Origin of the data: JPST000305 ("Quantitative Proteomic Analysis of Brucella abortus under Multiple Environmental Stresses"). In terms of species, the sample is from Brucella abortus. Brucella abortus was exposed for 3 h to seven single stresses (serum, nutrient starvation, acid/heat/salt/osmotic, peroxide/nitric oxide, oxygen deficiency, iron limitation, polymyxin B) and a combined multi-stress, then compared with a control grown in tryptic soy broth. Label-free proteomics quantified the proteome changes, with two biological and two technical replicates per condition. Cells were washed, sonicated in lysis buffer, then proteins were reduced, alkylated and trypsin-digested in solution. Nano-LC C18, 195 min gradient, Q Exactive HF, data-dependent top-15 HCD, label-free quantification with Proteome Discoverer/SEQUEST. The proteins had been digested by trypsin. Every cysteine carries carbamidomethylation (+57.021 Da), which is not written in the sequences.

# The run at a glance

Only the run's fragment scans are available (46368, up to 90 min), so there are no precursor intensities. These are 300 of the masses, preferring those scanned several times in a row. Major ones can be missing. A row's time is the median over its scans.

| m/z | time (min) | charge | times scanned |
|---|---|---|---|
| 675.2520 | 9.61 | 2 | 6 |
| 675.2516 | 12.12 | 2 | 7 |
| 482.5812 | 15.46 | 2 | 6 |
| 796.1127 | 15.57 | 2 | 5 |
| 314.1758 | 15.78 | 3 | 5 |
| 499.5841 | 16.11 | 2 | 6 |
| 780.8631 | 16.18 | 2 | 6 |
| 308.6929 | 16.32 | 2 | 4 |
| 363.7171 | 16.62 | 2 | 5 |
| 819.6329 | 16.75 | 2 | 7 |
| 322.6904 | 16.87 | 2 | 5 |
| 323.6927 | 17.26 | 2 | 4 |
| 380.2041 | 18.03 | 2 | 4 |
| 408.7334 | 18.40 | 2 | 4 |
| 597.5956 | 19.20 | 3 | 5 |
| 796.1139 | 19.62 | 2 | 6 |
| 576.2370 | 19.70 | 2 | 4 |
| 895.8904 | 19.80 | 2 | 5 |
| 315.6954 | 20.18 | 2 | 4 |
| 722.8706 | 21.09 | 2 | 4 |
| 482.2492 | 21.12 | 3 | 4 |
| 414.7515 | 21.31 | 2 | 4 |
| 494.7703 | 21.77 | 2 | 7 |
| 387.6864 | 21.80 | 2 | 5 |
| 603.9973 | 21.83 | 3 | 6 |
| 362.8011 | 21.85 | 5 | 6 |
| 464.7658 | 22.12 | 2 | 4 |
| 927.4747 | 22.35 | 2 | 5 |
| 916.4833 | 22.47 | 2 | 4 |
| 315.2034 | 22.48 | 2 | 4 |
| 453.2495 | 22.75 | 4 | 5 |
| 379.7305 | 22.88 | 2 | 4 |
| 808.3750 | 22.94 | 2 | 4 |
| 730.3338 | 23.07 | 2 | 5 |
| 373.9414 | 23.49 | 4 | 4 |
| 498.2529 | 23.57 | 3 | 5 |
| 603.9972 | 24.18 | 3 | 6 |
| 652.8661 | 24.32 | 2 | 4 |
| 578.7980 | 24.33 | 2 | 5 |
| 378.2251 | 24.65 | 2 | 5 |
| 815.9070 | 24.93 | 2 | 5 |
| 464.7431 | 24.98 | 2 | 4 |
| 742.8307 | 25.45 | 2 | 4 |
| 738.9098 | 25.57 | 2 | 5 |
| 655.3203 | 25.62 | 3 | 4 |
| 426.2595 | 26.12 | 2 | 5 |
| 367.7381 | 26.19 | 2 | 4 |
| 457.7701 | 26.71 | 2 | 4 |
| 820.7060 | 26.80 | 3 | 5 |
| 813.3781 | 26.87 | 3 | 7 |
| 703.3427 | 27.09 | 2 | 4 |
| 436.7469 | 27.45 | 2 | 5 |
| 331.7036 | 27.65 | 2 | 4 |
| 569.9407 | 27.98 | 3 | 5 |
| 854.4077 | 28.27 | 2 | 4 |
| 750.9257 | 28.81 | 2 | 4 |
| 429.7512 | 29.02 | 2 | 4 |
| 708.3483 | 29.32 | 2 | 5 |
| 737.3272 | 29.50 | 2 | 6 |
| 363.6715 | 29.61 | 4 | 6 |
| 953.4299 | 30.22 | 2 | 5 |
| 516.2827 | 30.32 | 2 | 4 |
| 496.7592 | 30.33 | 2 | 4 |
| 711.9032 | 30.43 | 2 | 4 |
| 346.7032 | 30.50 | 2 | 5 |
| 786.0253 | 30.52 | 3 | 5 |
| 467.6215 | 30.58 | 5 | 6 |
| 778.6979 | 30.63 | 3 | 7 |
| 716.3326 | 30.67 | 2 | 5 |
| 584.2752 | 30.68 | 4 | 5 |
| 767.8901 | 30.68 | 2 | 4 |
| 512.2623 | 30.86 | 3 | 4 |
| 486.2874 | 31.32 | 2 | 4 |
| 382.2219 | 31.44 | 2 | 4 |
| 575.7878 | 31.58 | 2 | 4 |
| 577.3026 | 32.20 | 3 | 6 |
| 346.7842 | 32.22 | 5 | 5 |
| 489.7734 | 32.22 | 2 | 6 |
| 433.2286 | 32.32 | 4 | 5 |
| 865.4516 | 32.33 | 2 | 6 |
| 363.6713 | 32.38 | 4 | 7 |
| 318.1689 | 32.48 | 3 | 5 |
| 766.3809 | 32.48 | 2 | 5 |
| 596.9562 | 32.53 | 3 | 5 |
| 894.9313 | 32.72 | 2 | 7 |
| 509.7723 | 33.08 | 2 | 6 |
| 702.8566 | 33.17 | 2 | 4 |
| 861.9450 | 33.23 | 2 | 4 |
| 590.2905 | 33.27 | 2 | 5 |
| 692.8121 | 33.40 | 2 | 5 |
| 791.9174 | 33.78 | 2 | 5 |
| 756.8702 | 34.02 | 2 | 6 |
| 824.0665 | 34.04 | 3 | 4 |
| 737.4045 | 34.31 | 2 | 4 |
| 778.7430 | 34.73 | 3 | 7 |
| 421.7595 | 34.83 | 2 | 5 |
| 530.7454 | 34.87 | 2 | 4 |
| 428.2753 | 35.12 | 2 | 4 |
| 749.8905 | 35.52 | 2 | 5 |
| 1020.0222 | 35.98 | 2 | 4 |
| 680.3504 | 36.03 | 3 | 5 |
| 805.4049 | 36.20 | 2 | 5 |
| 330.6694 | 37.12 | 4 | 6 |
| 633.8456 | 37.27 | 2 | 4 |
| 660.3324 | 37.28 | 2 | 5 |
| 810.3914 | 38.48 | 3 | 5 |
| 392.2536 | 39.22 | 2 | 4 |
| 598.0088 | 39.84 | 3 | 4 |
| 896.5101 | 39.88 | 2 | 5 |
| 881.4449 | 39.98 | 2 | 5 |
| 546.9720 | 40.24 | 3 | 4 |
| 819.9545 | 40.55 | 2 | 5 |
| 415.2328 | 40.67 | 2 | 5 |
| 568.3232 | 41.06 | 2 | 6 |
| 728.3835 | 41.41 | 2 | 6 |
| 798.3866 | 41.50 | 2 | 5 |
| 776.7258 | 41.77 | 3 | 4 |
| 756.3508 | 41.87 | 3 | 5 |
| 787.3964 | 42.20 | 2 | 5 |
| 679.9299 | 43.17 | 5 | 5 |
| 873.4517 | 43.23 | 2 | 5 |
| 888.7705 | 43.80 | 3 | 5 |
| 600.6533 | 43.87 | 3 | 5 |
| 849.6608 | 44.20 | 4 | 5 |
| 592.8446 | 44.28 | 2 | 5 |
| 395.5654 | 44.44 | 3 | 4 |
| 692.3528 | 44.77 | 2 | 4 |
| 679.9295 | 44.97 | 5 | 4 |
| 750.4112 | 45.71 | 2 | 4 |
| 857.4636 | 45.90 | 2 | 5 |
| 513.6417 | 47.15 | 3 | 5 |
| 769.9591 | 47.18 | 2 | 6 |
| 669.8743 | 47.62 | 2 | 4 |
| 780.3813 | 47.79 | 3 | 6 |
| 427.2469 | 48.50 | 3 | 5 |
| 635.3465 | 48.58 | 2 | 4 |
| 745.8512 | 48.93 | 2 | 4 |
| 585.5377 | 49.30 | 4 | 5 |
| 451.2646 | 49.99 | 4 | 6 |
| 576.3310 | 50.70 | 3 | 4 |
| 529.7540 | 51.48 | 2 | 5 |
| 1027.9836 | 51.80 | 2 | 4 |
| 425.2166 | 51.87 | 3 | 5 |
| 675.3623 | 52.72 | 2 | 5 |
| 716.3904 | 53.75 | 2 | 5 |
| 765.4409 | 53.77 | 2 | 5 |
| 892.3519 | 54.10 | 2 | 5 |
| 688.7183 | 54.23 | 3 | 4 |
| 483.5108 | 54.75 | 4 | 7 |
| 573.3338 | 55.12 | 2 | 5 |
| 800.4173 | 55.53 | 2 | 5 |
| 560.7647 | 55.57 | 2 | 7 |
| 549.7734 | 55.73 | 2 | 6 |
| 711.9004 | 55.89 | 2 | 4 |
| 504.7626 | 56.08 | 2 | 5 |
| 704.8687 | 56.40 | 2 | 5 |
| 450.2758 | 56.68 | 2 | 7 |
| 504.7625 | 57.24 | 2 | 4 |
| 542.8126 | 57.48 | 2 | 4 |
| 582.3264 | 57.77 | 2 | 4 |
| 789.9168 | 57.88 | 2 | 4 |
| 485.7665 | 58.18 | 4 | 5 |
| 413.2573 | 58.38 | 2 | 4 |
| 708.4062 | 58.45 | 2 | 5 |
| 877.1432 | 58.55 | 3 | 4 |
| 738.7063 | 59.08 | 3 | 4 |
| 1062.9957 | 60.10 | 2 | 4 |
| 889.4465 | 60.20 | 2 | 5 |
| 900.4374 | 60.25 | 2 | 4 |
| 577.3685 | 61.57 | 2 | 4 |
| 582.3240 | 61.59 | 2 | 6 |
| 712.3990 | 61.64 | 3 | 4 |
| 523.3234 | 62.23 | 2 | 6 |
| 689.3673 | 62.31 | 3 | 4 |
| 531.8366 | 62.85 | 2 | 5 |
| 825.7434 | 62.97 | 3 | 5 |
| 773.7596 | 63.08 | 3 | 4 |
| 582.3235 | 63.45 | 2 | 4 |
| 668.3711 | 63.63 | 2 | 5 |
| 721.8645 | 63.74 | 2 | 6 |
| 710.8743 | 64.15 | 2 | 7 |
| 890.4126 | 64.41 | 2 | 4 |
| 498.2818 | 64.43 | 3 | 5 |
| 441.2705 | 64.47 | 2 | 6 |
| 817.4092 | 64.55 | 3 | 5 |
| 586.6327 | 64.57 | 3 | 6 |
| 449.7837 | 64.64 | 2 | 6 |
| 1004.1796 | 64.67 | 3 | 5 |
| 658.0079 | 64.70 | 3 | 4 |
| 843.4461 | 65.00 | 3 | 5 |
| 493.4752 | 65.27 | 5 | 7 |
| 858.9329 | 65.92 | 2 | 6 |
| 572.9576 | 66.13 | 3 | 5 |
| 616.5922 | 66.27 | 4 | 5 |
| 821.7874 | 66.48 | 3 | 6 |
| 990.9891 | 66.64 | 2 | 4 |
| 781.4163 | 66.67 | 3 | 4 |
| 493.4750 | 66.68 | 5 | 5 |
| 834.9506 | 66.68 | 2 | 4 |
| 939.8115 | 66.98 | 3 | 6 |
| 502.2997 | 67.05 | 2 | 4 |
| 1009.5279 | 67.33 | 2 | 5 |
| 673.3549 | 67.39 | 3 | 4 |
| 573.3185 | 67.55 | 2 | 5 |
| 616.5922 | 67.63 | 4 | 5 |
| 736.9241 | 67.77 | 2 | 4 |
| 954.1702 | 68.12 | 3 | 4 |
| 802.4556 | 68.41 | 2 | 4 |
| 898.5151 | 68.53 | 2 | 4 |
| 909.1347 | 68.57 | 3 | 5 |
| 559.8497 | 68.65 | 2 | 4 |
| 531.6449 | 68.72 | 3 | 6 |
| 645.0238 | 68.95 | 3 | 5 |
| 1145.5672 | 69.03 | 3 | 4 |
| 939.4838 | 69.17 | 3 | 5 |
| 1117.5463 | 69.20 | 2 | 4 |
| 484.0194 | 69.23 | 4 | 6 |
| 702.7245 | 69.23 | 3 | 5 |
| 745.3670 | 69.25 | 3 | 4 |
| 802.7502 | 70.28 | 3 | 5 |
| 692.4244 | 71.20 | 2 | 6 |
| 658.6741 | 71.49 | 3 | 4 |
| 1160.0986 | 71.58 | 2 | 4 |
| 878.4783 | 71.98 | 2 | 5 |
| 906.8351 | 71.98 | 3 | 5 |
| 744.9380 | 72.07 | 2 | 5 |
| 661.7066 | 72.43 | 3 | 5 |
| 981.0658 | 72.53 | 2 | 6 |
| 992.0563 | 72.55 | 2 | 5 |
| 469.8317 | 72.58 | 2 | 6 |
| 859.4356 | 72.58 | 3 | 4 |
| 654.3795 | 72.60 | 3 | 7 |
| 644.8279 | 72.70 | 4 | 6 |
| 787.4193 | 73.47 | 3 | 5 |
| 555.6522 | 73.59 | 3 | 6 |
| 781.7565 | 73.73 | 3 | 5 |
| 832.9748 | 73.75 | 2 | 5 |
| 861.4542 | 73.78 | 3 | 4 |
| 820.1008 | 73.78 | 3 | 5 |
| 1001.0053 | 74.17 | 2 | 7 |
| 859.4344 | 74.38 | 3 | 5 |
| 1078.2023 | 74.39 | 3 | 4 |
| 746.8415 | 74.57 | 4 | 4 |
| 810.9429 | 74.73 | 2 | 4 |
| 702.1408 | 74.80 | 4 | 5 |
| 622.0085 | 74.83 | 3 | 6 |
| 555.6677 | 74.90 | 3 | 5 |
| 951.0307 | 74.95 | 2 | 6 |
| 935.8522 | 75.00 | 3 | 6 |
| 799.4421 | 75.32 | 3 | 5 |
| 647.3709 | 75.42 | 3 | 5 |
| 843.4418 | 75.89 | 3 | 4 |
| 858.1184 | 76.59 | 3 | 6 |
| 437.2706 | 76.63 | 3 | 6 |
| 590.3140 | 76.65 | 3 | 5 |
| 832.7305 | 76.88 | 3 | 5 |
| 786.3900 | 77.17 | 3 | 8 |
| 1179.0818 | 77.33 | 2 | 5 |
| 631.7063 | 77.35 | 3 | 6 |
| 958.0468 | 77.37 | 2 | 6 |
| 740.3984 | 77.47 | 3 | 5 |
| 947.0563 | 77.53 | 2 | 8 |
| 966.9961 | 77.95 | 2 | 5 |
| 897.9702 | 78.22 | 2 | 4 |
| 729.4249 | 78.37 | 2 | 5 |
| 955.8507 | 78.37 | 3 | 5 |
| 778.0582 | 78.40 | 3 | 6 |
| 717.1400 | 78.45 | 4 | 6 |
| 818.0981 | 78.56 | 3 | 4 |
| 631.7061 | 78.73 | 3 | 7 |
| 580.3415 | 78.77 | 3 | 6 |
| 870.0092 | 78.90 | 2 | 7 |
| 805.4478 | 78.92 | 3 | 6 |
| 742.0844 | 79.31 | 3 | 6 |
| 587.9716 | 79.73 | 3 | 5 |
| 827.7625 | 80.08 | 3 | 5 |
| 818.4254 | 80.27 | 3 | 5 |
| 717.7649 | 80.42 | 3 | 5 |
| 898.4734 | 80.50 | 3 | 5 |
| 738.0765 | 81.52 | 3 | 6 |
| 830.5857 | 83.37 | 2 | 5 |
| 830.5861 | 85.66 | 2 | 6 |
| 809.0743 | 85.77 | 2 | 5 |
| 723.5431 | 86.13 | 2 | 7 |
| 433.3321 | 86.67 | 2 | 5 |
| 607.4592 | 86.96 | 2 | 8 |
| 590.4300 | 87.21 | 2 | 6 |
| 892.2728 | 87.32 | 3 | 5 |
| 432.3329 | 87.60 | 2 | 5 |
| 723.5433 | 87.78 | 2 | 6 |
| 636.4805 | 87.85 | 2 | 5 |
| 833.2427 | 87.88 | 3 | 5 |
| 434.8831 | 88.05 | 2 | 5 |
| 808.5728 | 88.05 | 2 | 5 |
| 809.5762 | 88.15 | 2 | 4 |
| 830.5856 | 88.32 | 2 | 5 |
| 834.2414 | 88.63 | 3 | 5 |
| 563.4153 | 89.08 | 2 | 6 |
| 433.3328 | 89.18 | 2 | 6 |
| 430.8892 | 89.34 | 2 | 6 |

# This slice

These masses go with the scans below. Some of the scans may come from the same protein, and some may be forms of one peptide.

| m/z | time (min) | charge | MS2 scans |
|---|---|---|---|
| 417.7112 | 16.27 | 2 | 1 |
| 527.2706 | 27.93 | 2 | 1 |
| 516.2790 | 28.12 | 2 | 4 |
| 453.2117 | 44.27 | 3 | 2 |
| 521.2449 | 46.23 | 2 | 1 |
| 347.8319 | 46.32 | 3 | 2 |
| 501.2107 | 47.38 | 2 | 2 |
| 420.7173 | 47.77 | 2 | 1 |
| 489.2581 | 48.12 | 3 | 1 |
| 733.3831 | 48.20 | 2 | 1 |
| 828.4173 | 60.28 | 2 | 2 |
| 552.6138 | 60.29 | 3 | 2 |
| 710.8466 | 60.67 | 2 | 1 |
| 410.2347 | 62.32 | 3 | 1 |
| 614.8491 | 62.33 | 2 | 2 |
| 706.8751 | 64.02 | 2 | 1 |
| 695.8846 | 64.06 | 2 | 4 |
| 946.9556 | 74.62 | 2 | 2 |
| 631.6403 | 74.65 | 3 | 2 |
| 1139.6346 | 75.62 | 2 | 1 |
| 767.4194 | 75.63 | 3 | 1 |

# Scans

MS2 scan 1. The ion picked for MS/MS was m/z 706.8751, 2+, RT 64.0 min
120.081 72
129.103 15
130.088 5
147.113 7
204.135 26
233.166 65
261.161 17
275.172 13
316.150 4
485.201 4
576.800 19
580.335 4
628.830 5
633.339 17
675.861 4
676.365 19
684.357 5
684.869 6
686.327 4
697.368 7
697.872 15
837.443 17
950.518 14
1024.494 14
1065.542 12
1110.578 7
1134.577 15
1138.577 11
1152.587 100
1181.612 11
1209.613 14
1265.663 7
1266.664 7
Match: FLSDLEQGLLAGK, carrying a sodium ion in place of a proton (+21.982 Da) at an undetermined site (confidence 0.90)
From: 6-phosphogluconate dehydrogenase, decarboxylating (gnd, Q579X5)
Annotated peaks:
147.113  y1
204.135  y2
275.172  y3
837.443  y8
950.518  y9
1065.542  y10
1152.587  y11
576.800  y11²⁺
1265.663  y12
633.339  y12²⁺
261.161  b2
1138.577  b10
1209.613  b11
129.103  y1-H2O
130.088  y1-NH3
1134.577  y11-H2O
233.166  a2
1110.578  a10
1181.612  a11
697.872  p-H2O²⁺
316.150  int. LSD
120.081  imm(F)
1266.664  y12 isotope

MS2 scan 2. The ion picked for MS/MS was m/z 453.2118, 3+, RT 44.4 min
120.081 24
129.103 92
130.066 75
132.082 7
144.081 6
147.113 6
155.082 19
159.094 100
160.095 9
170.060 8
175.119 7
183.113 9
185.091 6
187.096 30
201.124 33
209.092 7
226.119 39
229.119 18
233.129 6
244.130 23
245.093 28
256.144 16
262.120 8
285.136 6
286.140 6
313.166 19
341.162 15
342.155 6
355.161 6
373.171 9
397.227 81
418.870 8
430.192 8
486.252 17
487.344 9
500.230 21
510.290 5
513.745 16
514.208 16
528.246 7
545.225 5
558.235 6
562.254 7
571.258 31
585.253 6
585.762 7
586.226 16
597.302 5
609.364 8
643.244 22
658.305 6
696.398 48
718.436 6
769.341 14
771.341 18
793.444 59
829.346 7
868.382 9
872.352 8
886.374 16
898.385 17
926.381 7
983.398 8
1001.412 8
Match: IDKEGDFHGPWG (confidence 0.99)
From: 6-phosphogluconate dehydrogenase, decarboxylating (gnd, Q579X5)
Annotated peaks:
262.120  y2
1001.412  y9
229.119  b2
486.252  b4
658.305  b6
500.230  b9²⁺
341.162  y3-H2O
983.398  y9-H2O
201.124  a2
342.155  int. FHG
355.161  int. DKE-H2O
373.171  int. DKE
430.192  int. DKEG
120.081  imm(F)
159.094  imm(W)
160.095  imm(W) isotope

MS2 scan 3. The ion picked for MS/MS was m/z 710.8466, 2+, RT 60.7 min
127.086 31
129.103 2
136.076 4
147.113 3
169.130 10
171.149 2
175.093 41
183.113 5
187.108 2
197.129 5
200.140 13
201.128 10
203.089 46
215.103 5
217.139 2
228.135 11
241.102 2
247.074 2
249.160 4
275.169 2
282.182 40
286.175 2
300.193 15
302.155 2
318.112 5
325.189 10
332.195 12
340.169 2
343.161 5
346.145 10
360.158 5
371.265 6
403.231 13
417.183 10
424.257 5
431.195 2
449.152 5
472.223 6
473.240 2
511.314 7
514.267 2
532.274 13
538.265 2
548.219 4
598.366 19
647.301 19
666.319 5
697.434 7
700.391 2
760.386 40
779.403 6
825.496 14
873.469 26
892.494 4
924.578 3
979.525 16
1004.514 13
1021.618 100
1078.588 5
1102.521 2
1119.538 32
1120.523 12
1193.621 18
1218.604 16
Match: AMVDMILDEAGQK (confidence 0.99)
From: 6-phosphogluconate dehydrogenase, decarboxylating (gnd, Q579X5)
Annotated peaks:
147.113  y1
275.169  y2
332.195  y3
403.231  y4
532.274  y5
647.301  y6
760.386  y7
873.469  y8
1004.514  y9
1119.538  y10
1218.604  y11
203.089  b2
302.155  b3
417.183  b4
548.219  b5
129.103  y1-H2O
514.267  y5-H2O
1102.521  y10-NH3
666.319  y12-H2O²⁺
175.093  a2
187.108  int. VD-CO
215.103  int. VD
247.074  int. DM
346.145  int. MVD
360.158  int. DMI
473.240  int. DMIL
Probably co-isolated: LSVVPVQVPALAAR (2+), giving b3 300.193, y6 598.366, y7 697.434, y8 825.496, y10 1021.618

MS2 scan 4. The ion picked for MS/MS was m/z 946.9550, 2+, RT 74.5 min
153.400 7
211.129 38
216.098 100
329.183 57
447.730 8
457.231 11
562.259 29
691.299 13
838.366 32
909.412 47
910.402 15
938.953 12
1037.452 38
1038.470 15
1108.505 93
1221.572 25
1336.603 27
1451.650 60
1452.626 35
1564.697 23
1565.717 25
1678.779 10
Match: SQLLDDIAQAFEGNESR (confidence 0.99)
From: 6-phosphogluconate dehydrogenase, decarboxylating (gnd, Q579X5)
Annotated peaks:
562.259  y5
691.299  y6
838.366  y7
909.412  y8
1037.452  y9
1108.505  y10
1221.572  y11
1336.603  y12
1451.650  y13
1564.697  y14
216.098  b2
329.183  b3
457.231  int. LLDD

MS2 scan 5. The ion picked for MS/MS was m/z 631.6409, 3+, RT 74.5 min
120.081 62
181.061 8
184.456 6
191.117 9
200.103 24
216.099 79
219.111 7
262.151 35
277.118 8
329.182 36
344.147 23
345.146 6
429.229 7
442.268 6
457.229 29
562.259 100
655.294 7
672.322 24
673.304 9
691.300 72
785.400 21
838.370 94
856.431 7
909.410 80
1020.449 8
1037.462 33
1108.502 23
Same neutral mass as scan 4, in a different charge state and at about the same time. Shared peaks include that scan's b2, b3, y5, y6, y7, y8, y9 and y10.
Match: SQLLDDIAQAFEGNESR (confidence 0.99)
From: 6-phosphogluconate dehydrogenase, decarboxylating (gnd, Q579X5)
Annotated peaks:
262.151  y2
562.259  y5
691.300  y6
838.370  y7
909.410  y8
1037.462  y9
1108.502  y10
216.099  b2
329.182  b3
442.268  b4
672.322  b6
785.400  b7
856.431  b8
1020.449  y9-NH3
655.294  b6-NH3
191.117  int. AF-CO
200.103  int. AQ
219.111  int. AF
277.118  int. FE
344.147  int. LDD
457.229  int. LLDD
120.081  imm(F)

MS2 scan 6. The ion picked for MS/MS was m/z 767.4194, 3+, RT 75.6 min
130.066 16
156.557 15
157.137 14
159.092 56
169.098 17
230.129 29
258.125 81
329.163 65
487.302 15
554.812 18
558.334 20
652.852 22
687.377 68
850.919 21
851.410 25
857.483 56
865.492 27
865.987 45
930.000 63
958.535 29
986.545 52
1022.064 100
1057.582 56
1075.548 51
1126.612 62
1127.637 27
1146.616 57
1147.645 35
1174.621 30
Match: no peptide assigned

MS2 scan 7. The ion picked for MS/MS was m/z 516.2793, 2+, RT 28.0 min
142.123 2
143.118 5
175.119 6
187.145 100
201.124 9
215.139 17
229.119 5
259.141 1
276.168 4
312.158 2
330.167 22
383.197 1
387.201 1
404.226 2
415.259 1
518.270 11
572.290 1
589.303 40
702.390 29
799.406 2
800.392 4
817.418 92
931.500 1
Match: TLDIANQTR (confidence 0.99)
From: 6-phosphogluconate dehydrogenase, decarboxylating (gnd, Q579X5)
Annotated peaks:
175.119  y1
276.168  y2
404.226  y3
518.270  y4
589.303  y5
702.390  y6
817.418  y7
215.139  b2
330.167  b3
259.141  y2-NH3
387.201  y3-NH3
799.406  y7-H2O
800.392  y7-NH3
312.158  b3-H2O
187.145  a2
201.124  int. LD-CO
229.119  int. LD

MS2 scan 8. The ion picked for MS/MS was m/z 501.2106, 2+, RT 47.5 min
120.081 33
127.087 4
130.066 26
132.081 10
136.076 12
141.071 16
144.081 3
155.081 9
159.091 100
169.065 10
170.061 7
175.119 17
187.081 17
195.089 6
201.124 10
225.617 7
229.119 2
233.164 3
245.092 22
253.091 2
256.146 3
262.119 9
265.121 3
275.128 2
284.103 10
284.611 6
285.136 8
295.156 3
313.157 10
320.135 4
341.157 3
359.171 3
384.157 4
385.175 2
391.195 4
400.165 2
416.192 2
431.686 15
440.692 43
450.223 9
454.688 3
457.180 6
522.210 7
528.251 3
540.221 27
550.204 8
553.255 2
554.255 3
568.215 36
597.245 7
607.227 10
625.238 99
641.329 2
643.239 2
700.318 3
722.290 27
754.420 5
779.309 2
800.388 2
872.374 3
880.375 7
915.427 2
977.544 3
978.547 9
Match: EGDFHGPWG (confidence 0.99)
From: 6-phosphogluconate dehydrogenase, decarboxylating (gnd, Q579X5)
Annotated peaks:
262.119  y2
359.171  y3
416.192  y4
553.255  y5
700.318  y6
872.374  y8
643.239  b6
568.215  b5-H2O
284.611  b5-H2O²⁺
625.238  b6-H2O
722.290  b7-H2O
454.688  b8-H2O²⁺
127.087  int. GP-CO
155.081  int. GP
195.089  int. HG
285.136  int. FH
457.180  int. GDFH
120.081  imm(F)
159.091  imm(W)

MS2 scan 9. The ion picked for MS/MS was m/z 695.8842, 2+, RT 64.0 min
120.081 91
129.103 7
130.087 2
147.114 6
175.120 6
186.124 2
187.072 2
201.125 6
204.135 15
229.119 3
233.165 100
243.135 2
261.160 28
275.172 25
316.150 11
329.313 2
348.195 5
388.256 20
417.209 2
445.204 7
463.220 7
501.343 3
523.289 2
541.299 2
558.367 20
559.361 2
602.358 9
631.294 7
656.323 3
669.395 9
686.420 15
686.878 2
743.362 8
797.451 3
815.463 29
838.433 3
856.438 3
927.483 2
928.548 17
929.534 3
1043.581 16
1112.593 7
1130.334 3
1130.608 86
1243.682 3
Compared with scan 1, this peptide measures about 21.98 Da lighter. Shared peaks include scan 1's b2, y1, y2 and y3. Moved by the same mass: scan 1's y8 to 815.463, y9 to 928.548, y10 to 1043.581, y11 to 1130.608, y12 to 1243.682.
Match: FLSDLEQGLLAGK (confidence 0.99)
From: 6-phosphogluconate dehydrogenase, decarboxylating (gnd, Q579X5)
Annotated peaks:
147.114  y1
204.135  y2
275.172  y3
388.256  y4
501.343  y5
558.367  y6
686.420  y7
815.463  y8
928.548  y9
1043.581  y10
1130.608  y11
1243.682  y12
261.160  b2
348.195  b3
463.220  b4
129.103  y1-H2O
130.087  y1-NH3
186.124  y2-H2O
669.395  y7-NH3
797.451  y8-H2O
1112.593  y11-H2O
233.165  a2
686.878  p-H2O²⁺
201.125  int. LS
229.119  int. DL
243.135  int. LE
316.150  int. LSD
120.081  imm(F)

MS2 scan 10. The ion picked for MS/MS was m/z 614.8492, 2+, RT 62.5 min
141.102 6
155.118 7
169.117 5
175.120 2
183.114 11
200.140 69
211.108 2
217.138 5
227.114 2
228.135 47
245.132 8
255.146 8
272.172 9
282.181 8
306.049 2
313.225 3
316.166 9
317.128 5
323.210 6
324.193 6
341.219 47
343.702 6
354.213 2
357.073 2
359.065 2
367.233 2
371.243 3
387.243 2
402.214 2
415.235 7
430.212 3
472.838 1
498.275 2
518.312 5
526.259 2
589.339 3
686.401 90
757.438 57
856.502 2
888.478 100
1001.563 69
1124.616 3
Match: NLLMAPAFVPR (confidence 0.99)
From: 6-phosphogluconate dehydrogenase, decarboxylating (gnd, Q579X5)
Annotated peaks:
175.120  y1
272.172  y2
371.243  y3
518.312  y4
686.401  y6
343.702  y6²⁺
757.438  y7
888.478  y8
1001.563  y9
228.135  b2
341.219  b3
255.146  y2-NH3
354.213  y3-NH3
211.108  b2-NH3
323.210  b3-H2O
324.193  b3-NH3
200.140  a2
313.225  a3
217.138  int. LM-CO
245.132  int. LM
316.166  int. PAF
415.235  int. PAFV

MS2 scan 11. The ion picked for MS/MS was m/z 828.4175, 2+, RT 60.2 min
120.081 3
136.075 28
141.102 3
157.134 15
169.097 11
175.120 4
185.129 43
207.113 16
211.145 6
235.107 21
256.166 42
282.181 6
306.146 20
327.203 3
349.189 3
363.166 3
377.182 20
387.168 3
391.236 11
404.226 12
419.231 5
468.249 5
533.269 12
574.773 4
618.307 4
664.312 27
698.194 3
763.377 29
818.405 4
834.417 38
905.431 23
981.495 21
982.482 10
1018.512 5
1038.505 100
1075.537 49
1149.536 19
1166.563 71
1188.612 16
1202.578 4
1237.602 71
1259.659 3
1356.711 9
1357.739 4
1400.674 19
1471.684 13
Match: IAAYAQGFAVMEAASR (confidence 0.99)
From: 6-phosphogluconate dehydrogenase, decarboxylating (gnd, Q579X5)
Annotated peaks:
175.120  y1
404.226  y4
533.269  y5
664.312  y6
763.377  y7
834.417  y8
981.495  y9
1038.505  y10
1166.563  y11
1237.602  y12
1400.674  y13
185.129  b2
256.166  b3
419.231  b4
1149.536  y11-NH3
157.134  a2
391.236  a4
207.113  int. AY-CO
235.107  int. AY
306.146  int. AAY
363.166  int. YAQ
377.182  int. AAYA
120.081  imm(F)
136.075  imm(Y)

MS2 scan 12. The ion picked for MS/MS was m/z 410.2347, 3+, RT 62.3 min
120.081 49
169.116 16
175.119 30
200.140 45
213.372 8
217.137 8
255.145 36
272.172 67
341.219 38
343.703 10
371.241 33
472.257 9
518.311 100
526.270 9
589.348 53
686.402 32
The same neutral mass as scan 10, at another charge and at about the same time. The peaks in common include scan 10's b3, y1, y2, y3, y4, y6 and y6²⁺.
Match: NLLMAPAFVPR (confidence 0.99)
From: 6-phosphogluconate dehydrogenase, decarboxylating (gnd, Q579X5)
Annotated peaks:
175.119  y1
272.172  y2
371.241  y3
518.311  y4
589.348  y5
686.402  y6
343.703  y6²⁺
341.219  b3
472.257  b4
255.145  y2-NH3
526.270  b5-NH3
200.140  a2
120.081  imm(F)

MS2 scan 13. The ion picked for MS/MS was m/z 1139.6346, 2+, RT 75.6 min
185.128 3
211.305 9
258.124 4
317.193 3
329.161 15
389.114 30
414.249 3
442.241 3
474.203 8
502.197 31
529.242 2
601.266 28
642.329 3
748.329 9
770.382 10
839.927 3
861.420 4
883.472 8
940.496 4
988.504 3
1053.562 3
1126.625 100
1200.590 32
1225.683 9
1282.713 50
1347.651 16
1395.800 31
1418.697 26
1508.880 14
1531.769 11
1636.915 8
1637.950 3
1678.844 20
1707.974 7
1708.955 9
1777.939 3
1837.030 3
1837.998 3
Match: WAAIEAQILGVPATGIEAAVAAR (confidence 0.99)
From: 6-phosphogluconate dehydrogenase, decarboxylating (gnd, Q579X5)
Annotated peaks:
317.193  y3
1126.625  y12
1225.683  y13
1282.713  y14
1395.800  y15
1508.880  y16
1636.915  y17
1707.974  y18
1837.030  y19
258.124  b2
329.161  b3
442.241  b4
642.329  b6
770.382  b7
883.472  b8
1053.562  b10
414.249  a4
185.128  int. AI

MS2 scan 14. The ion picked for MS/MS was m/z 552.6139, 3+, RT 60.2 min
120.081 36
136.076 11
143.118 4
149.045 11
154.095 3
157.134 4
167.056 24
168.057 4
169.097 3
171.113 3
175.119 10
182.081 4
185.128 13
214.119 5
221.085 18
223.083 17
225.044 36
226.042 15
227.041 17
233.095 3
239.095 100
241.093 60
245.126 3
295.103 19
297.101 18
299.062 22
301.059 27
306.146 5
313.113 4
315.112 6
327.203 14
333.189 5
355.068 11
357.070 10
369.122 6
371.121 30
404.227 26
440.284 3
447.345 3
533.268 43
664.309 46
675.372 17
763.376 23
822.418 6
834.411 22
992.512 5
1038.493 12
Same neutral mass as scan 11, at another charge and at about the same time. The peaks in common include that scan's b2, y1, y4, y5, y6, y7, y8 and y10.
Match: IAAYAQGFAVMEAASR (confidence 0.99)
From: 6-phosphogluconate dehydrogenase, decarboxylating (gnd, Q579X5)
Annotated peaks:
175.119  y1
333.189  y3
404.227  y4
533.268  y5
664.309  y6
763.376  y7
834.411  y8
1038.493  y10
185.128  b2
822.418  b8
992.512  b10
245.126  y2-NH3
157.134  a2
306.146  int. AAY
120.081  imm(F)
136.076  imm(Y)

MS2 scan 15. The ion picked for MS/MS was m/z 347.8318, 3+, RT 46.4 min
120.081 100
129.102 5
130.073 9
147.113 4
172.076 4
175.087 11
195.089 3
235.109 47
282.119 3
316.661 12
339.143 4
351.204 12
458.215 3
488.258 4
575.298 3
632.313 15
Match: DFFGSHGFK (confidence 0.99)
From: 6-phosphogluconate dehydrogenase, decarboxylating (gnd, Q579X5)
Annotated peaks:
147.113  y1
351.204  y3
488.258  y4
575.298  y5
632.313  y6
316.661  y6²⁺
129.102  y1-H2O
235.109  a2
195.089  int. HG
282.119  int. GSH
339.143  int. GSHG
120.081  imm(F)

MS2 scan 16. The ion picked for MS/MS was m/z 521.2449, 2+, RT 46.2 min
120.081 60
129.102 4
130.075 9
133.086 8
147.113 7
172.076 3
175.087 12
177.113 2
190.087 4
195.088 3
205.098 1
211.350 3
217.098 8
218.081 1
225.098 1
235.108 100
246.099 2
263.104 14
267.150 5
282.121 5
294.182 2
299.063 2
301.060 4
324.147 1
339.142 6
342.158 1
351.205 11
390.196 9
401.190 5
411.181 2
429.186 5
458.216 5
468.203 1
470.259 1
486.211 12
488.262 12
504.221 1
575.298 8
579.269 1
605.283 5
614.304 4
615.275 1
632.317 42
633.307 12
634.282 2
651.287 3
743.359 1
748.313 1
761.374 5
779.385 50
The same neutral mass as scan 15, at another charge and at about the same time. Recurring here: that scan's y1, y3, y4, y5 and y6.
Match: DFFGSHGFK (confidence 0.99)
From: 6-phosphogluconate dehydrogenase, decarboxylating (gnd, Q579X5)
Annotated peaks:
147.113  y1
294.182  y2
351.205  y3
488.262  y4
575.298  y5
632.317  y6
779.385  y7
390.196  y7²⁺
263.104  b2
748.313  b7
129.102  y1-H2O
614.304  y6-H2O
761.374  y7-H2O
235.108  a2
195.088  int. HG
205.098  int. FG
225.098  int. SH
282.121  int. GSH
339.142  int. GSHG
342.158  int. HGF
429.186  int. FGSH
120.081  imm(F)

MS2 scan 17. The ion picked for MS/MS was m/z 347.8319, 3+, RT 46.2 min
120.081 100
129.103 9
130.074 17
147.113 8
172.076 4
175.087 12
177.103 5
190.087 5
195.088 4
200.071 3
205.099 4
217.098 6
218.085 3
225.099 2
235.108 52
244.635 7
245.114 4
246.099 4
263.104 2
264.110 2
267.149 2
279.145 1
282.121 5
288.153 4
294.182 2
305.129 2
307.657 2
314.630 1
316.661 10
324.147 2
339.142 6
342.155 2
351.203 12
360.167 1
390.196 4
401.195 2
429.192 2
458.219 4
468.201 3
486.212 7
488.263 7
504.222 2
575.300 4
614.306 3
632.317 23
Same precursor as scan 15 and at about the same time. Recurring here: scan 15's y1, y3, y4, y5, y6 and y6²⁺.
Match: DFFGSHGFK (confidence 0.99)
From: 6-phosphogluconate dehydrogenase, decarboxylating (gnd, Q579X5)
Annotated peaks:
147.113  y1
294.182  y2
351.203  y3
488.263  y4
244.635  y4²⁺
575.300  y5
288.153  y5²⁺
632.317  y6
316.661  y6²⁺
390.196  y7²⁺
263.104  b2
129.103  y1-H2O
279.145  y5-H2O²⁺
614.306  y6-H2O
307.657  y6-H2O²⁺
235.108  a2
342.155  p-NH3³⁺
177.103  int. FG-CO
195.088  int. HG
205.099  int. FG
225.099  int. SH
264.110  int. GSH-H2O
282.121  int. GSH
339.142  int. GSHG
429.192  int. FGSH
120.081  imm(F)

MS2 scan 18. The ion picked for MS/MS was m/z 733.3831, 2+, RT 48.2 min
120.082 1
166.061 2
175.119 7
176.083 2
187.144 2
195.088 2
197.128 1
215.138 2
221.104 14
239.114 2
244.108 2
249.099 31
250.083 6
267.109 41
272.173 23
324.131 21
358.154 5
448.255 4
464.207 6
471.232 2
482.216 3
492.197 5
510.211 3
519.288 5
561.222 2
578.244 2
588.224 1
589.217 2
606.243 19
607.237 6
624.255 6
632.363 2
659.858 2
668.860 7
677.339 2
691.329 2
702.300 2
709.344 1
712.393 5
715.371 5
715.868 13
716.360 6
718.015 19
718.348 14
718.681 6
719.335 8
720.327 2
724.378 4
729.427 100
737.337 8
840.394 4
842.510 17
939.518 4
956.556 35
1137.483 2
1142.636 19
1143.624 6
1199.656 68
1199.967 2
Match: EHGWNIPLATTAR (confidence 0.99)
From: 6-phosphogluconate dehydrogenase, decarboxylating (gnd, Q579X5)
Annotated peaks:
175.119  y1
448.255  y4
519.288  y5
729.427  y7
842.510  y8
956.556  y9
1142.636  y10
1199.656  y11
668.860  y12²⁺
267.109  b2
324.131  b3
510.211  b4
624.255  b5
737.337  b6
712.393  y7-NH3
659.858  y12-H2O²⁺
249.099  b2-H2O
492.197  b4-H2O
606.243  b5-H2O
719.335  b6-H2O
239.114  a2
482.216  a4
709.344  a6
724.378  p-H2O²⁺
195.088  int. HG
244.108  int. GW
358.154  int. GWN

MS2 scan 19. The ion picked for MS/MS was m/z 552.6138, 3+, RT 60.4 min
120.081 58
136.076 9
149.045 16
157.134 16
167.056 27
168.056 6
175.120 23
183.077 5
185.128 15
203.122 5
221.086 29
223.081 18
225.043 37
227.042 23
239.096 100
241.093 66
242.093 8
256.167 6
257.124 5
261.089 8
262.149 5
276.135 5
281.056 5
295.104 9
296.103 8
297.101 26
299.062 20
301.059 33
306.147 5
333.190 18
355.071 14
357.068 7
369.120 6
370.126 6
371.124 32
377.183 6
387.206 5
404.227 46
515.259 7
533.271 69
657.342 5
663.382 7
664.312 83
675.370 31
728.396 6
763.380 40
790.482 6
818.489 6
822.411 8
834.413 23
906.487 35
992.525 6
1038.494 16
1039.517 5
Same precursor as scan 14 and at about the same time. Shared peaks include that scan's b10, y1, y3, y4, y5, y6, y7 and y8.
Match: IAAYAQGFAVMEAASR (confidence 0.99)
From: 6-phosphogluconate dehydrogenase, decarboxylating (gnd, Q579X5)
Annotated peaks:
175.120  y1
262.149  y2
333.190  y3
404.227  y4
533.271  y5
664.312  y6
763.380  y7
834.413  y8
185.128  b2
256.167  b3
822.411  b8
992.525  b10
515.259  y5-H2O
657.342  b7-H2O
157.134  a2
257.124  int. AQG
261.089  int. ME
276.135  int. GFA
306.147  int. AAY
377.183  int. AAYA
120.081  imm(F)
136.076  imm(Y)

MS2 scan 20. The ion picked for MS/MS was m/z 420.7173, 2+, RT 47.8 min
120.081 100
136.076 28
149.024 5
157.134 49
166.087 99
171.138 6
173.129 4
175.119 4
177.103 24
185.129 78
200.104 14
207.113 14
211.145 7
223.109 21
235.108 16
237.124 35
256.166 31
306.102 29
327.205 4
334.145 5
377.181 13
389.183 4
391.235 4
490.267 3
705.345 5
Compared with scan 11, this peptide measures about 815.40 Da lighter. Recurring here: scan 11's b2 and b3. Moved by the same mass: that scan's y10 to 223.109 (y2 here).
Match: IAAYAQGF (confidence 0.98)
From: 6-phosphogluconate dehydrogenase, decarboxylating (gnd, Q579X5)
Annotated peaks:
166.087  y1
223.109  y2
185.129  b2
256.166  b3
490.267  b5
334.145  y3-NH3
157.134  a2
200.104  int. AQ
207.113  int. AY-CO
235.108  int. AY
377.181  int. AAYA
120.081  imm(F)
136.076  imm(Y)

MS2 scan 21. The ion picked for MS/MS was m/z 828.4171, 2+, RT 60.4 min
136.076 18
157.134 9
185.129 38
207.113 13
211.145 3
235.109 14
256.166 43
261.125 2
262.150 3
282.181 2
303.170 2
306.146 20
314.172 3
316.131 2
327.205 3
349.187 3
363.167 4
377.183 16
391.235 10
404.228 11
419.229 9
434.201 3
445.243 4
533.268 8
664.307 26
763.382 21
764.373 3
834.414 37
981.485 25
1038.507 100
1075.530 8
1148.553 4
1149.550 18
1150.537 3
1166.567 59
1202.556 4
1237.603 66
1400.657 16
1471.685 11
Same neutral mass as scan 19, at another charge and at about the same time. Recurring here: scan 19's b2, b3, y2, y4, y5, y6, y7 and y8.
Match: IAAYAQGFAVMEAASR (confidence 0.99)
From: 6-phosphogluconate dehydrogenase, decarboxylating (gnd, Q579X5)
Annotated peaks:
262.150  y2
404.228  y4
533.268  y5
664.307  y6
763.382  y7
834.414  y8
981.485  y9
1038.507  y10
1166.567  y11
1237.603  y12
1400.657  y13
185.129  b2
256.166  b3
419.229  b4
1148.553  y11-H2O
1149.550  y11-NH3
157.134  a2
391.235  a4
207.113  int. AY-CO
235.109  int. AY
306.146  int. AAY
363.167  int. YAQ
377.183  int. AAYA
434.201  int. AYAQ
136.076  imm(Y)

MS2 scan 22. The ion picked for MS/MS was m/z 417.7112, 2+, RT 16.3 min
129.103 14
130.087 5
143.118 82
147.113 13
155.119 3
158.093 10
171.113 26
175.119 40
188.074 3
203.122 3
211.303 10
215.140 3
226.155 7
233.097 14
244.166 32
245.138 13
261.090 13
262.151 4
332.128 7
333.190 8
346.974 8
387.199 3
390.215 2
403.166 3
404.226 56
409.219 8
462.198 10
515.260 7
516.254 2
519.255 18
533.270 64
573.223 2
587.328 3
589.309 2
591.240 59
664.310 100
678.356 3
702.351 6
Relative to scan 19, this peptide measures about 821.41 Da lighter. Recurring here: that scan's y1, y2, y3, y4, y5 and y6. Shifted by that mass: scan 19's b10 to 171.113 (b2 here).
Match: AVMEAASR (confidence 0.99)
From: 6-phosphogluconate dehydrogenase, decarboxylating (gnd, Q579X5)
Annotated peaks:
175.119  y1
262.151  y2
333.190  y3
404.226  y4
533.270  y5
664.310  y6
171.113  b2
158.093  y1-NH3
387.199  y4-NH3
515.260  y5-H2O
143.118  a2
233.097  int. ME-CO
261.090  int. ME
332.128  int. MEA
403.166  int. MEAA

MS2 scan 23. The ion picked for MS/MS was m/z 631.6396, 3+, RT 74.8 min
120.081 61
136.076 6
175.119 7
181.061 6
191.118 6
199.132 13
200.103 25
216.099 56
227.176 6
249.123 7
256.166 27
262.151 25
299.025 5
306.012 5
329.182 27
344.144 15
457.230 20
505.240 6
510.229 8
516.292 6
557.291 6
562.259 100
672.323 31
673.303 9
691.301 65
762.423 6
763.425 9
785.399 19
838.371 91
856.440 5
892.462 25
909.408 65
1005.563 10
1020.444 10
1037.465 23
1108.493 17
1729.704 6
Same neutral mass as scan 4, at another charge and at about the same time. The peaks in common include scan 4's b2, b3, y5, y6, y7, y8, y9 and y10.
Match: SQLLDDIAQAFEGNESR (confidence 0.99)
From: 6-phosphogluconate dehydrogenase, decarboxylating (gnd, Q579X5)
Annotated peaks:
175.119  y1
262.151  y2
505.240  y4
562.259  y5
691.301  y6
838.371  y7
909.408  y8
1037.465  y9
1108.493  y10
216.099  b2
329.182  b3
557.291  b5
672.323  b6
785.399  b7
856.440  b8
1020.444  y9-NH3
510.229  y9-H2O²⁺
200.103  int. AQ
227.176  int. LL
344.144  int. LDD
457.230  int. LLDD
120.081  imm(F)

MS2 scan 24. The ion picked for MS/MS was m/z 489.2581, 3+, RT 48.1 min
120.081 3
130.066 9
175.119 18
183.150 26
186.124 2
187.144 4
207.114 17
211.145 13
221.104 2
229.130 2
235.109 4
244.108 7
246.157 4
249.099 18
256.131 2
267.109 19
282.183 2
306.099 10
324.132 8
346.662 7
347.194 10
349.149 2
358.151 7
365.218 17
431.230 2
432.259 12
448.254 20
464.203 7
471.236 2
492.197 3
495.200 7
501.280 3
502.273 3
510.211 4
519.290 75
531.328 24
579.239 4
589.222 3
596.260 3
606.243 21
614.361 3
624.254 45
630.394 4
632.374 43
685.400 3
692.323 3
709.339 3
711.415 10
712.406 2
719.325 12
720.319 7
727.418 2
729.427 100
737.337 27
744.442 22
The same neutral mass as scan 18, at another charge and at about the same time. Recurring here: that scan's b3, b4, b5, b6, y1, y4, y5 and y7.
Match: EHGWNIPLATTAR (confidence 0.99)
From: 6-phosphogluconate dehydrogenase, decarboxylating (gnd, Q579X5)
Annotated peaks:
175.119  y1
246.157  y2
448.254  y4
519.290  y5
632.374  y6
729.427  y7
365.218  y7²⁺
267.109  b2
324.132  b3
510.211  b4
624.254  b5
737.337  b6
229.130  y2-NH3
431.230  y4-NH3
501.280  y5-H2O
614.361  y6-H2O
711.415  y7-H2O
712.406  y7-NH3
249.099  b2-H2O
492.197  b4-H2O
606.243  b5-H2O
719.325  b6-H2O
720.319  b6-NH3
596.260  a5
709.339  a6
183.150  int. IP-CO
211.145  int. IP
244.108  int. GW
282.183  int. PLA
358.151  int. GWN
471.236  int. GWNI
Probably co-isolated: SFNVVSLGR (2+), giving b2 235.109, b3 349.149, y4 432.259, y5 531.328, y6 630.394, y7 744.442

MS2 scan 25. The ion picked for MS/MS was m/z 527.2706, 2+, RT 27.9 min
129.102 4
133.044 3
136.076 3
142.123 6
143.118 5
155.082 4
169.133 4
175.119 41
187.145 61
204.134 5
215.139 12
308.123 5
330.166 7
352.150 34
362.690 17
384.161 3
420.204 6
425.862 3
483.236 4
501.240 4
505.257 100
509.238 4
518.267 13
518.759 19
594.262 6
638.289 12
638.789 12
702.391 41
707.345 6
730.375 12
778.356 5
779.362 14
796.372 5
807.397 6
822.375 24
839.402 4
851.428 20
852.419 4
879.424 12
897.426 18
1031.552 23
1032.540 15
Against scan 7, this peptide measures about 21.98 Da heavier. The peaks in common include scan 7's b2, y1, y4 and y6. Moved by the same mass: that scan's b3 to 352.150, y7 to 839.402.
Match: TLDIANQTR with a sodium ion in place of a proton (+21.982 Da) (unlocalised) (confidence 0.90)
From: 6-phosphogluconate dehydrogenase, decarboxylating (gnd, Q579X5)
Annotated peaks:
175.119  y1
518.267  y4
702.391  y6
839.402  y7
420.204  y7²⁺
215.139  b2
352.150  b3
879.424  b8
501.240  y4-NH3
822.375  y7-NH3
187.145  a2
851.428  a8
518.759  p-NH3²⁺

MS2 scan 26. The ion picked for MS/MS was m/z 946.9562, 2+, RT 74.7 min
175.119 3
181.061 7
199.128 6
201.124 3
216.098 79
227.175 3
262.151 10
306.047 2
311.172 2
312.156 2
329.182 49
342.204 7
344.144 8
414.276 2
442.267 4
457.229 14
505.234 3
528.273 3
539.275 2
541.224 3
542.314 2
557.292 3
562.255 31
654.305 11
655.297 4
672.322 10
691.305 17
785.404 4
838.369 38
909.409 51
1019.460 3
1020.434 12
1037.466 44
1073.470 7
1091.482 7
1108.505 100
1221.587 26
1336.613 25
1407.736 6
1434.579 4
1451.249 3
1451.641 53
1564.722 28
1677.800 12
Same neutral mass as scan 23, in a different charge state and at about the same time. The peaks in common include scan 23's y2, y4, y5, y6, y7, y8, y9 and y10.
Match: SQLLDDIAQAFEGNESR (confidence 0.99)
From: 6-phosphogluconate dehydrogenase, decarboxylating (gnd, Q579X5)
Annotated peaks:
175.119  y1
262.151  y2
505.234  y4
562.255  y5
691.305  y6
838.369  y7
909.409  y8
1037.466  y9
1108.505  y10
1221.587  y11
1336.613  y12
1451.641  y13
1564.722  y14
1677.800  y15
216.098  b2
329.182  b3
442.267  b4
557.292  b5
672.322  b6
785.404  b7
1019.460  y9-H2O
1020.434  y9-NH3
1091.482  y10-NH3
311.172  b3-H2O
312.156  b3-NH3
654.305  b6-H2O
655.297  b6-NH3
227.175  int. LL
342.204  int. LLD
344.144  int. LDD
457.229  int. LLDD

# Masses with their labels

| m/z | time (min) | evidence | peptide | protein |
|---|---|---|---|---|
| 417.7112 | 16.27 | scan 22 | AVMEAASR | gnd |
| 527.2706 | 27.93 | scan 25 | TLDIANQTR + a sodium ion in place of a proton (+21.982 Da) (site open) | gnd |
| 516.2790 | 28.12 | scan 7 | TLDIANQTR | gnd |
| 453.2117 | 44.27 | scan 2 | IDKEGDFHGPWG | gnd |
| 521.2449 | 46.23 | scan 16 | DFFGSHGFK | gnd |
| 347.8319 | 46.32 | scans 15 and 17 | DFFGSHGFK | gnd |
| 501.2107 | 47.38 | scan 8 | EGDFHGPWG | gnd |
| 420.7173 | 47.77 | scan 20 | IAAYAQGF | gnd |
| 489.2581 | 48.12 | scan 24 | EHGWNIPLATTAR | gnd |
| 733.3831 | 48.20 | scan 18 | EHGWNIPLATTAR | gnd |
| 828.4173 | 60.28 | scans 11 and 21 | IAAYAQGFAVMEAASR | gnd |
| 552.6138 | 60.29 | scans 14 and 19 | IAAYAQGFAVMEAASR | gnd |
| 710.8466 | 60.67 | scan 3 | AMVDMILDEAGQK | gnd |
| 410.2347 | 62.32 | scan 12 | NLLMAPAFVPR | gnd |
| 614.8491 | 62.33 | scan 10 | NLLMAPAFVPR | gnd |
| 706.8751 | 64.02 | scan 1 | FLSDLEQGLLAGK + a sodium ion in place of a proton (+21.982 Da) (site open) | gnd |
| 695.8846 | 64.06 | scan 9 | FLSDLEQGLLAGK | gnd |
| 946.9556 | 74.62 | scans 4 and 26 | SQLLDDIAQAFEGNESR | gnd |
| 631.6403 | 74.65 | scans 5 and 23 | SQLLDDIAQAFEGNESR | gnd |
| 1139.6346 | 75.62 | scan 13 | WAAIEAQILGVPATGIEAAVAAR | gnd |
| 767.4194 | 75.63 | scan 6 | no label | - |

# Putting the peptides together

- Scans 1, 2, 3, 4, 5, 7, 8, 9, 10, 11, 12, 13, 14, 15, 16, 17, 18, 19, 20, 21, 22, 23, 24, 25 and 26: 13 peptides of 6-phosphogluconate dehydrogenase, decarboxylating (gnd, Q579X5). These scans cover residues 250-262, 267-289, 311-361, 371-398, 448-456 and 458-469 of its 469 residues.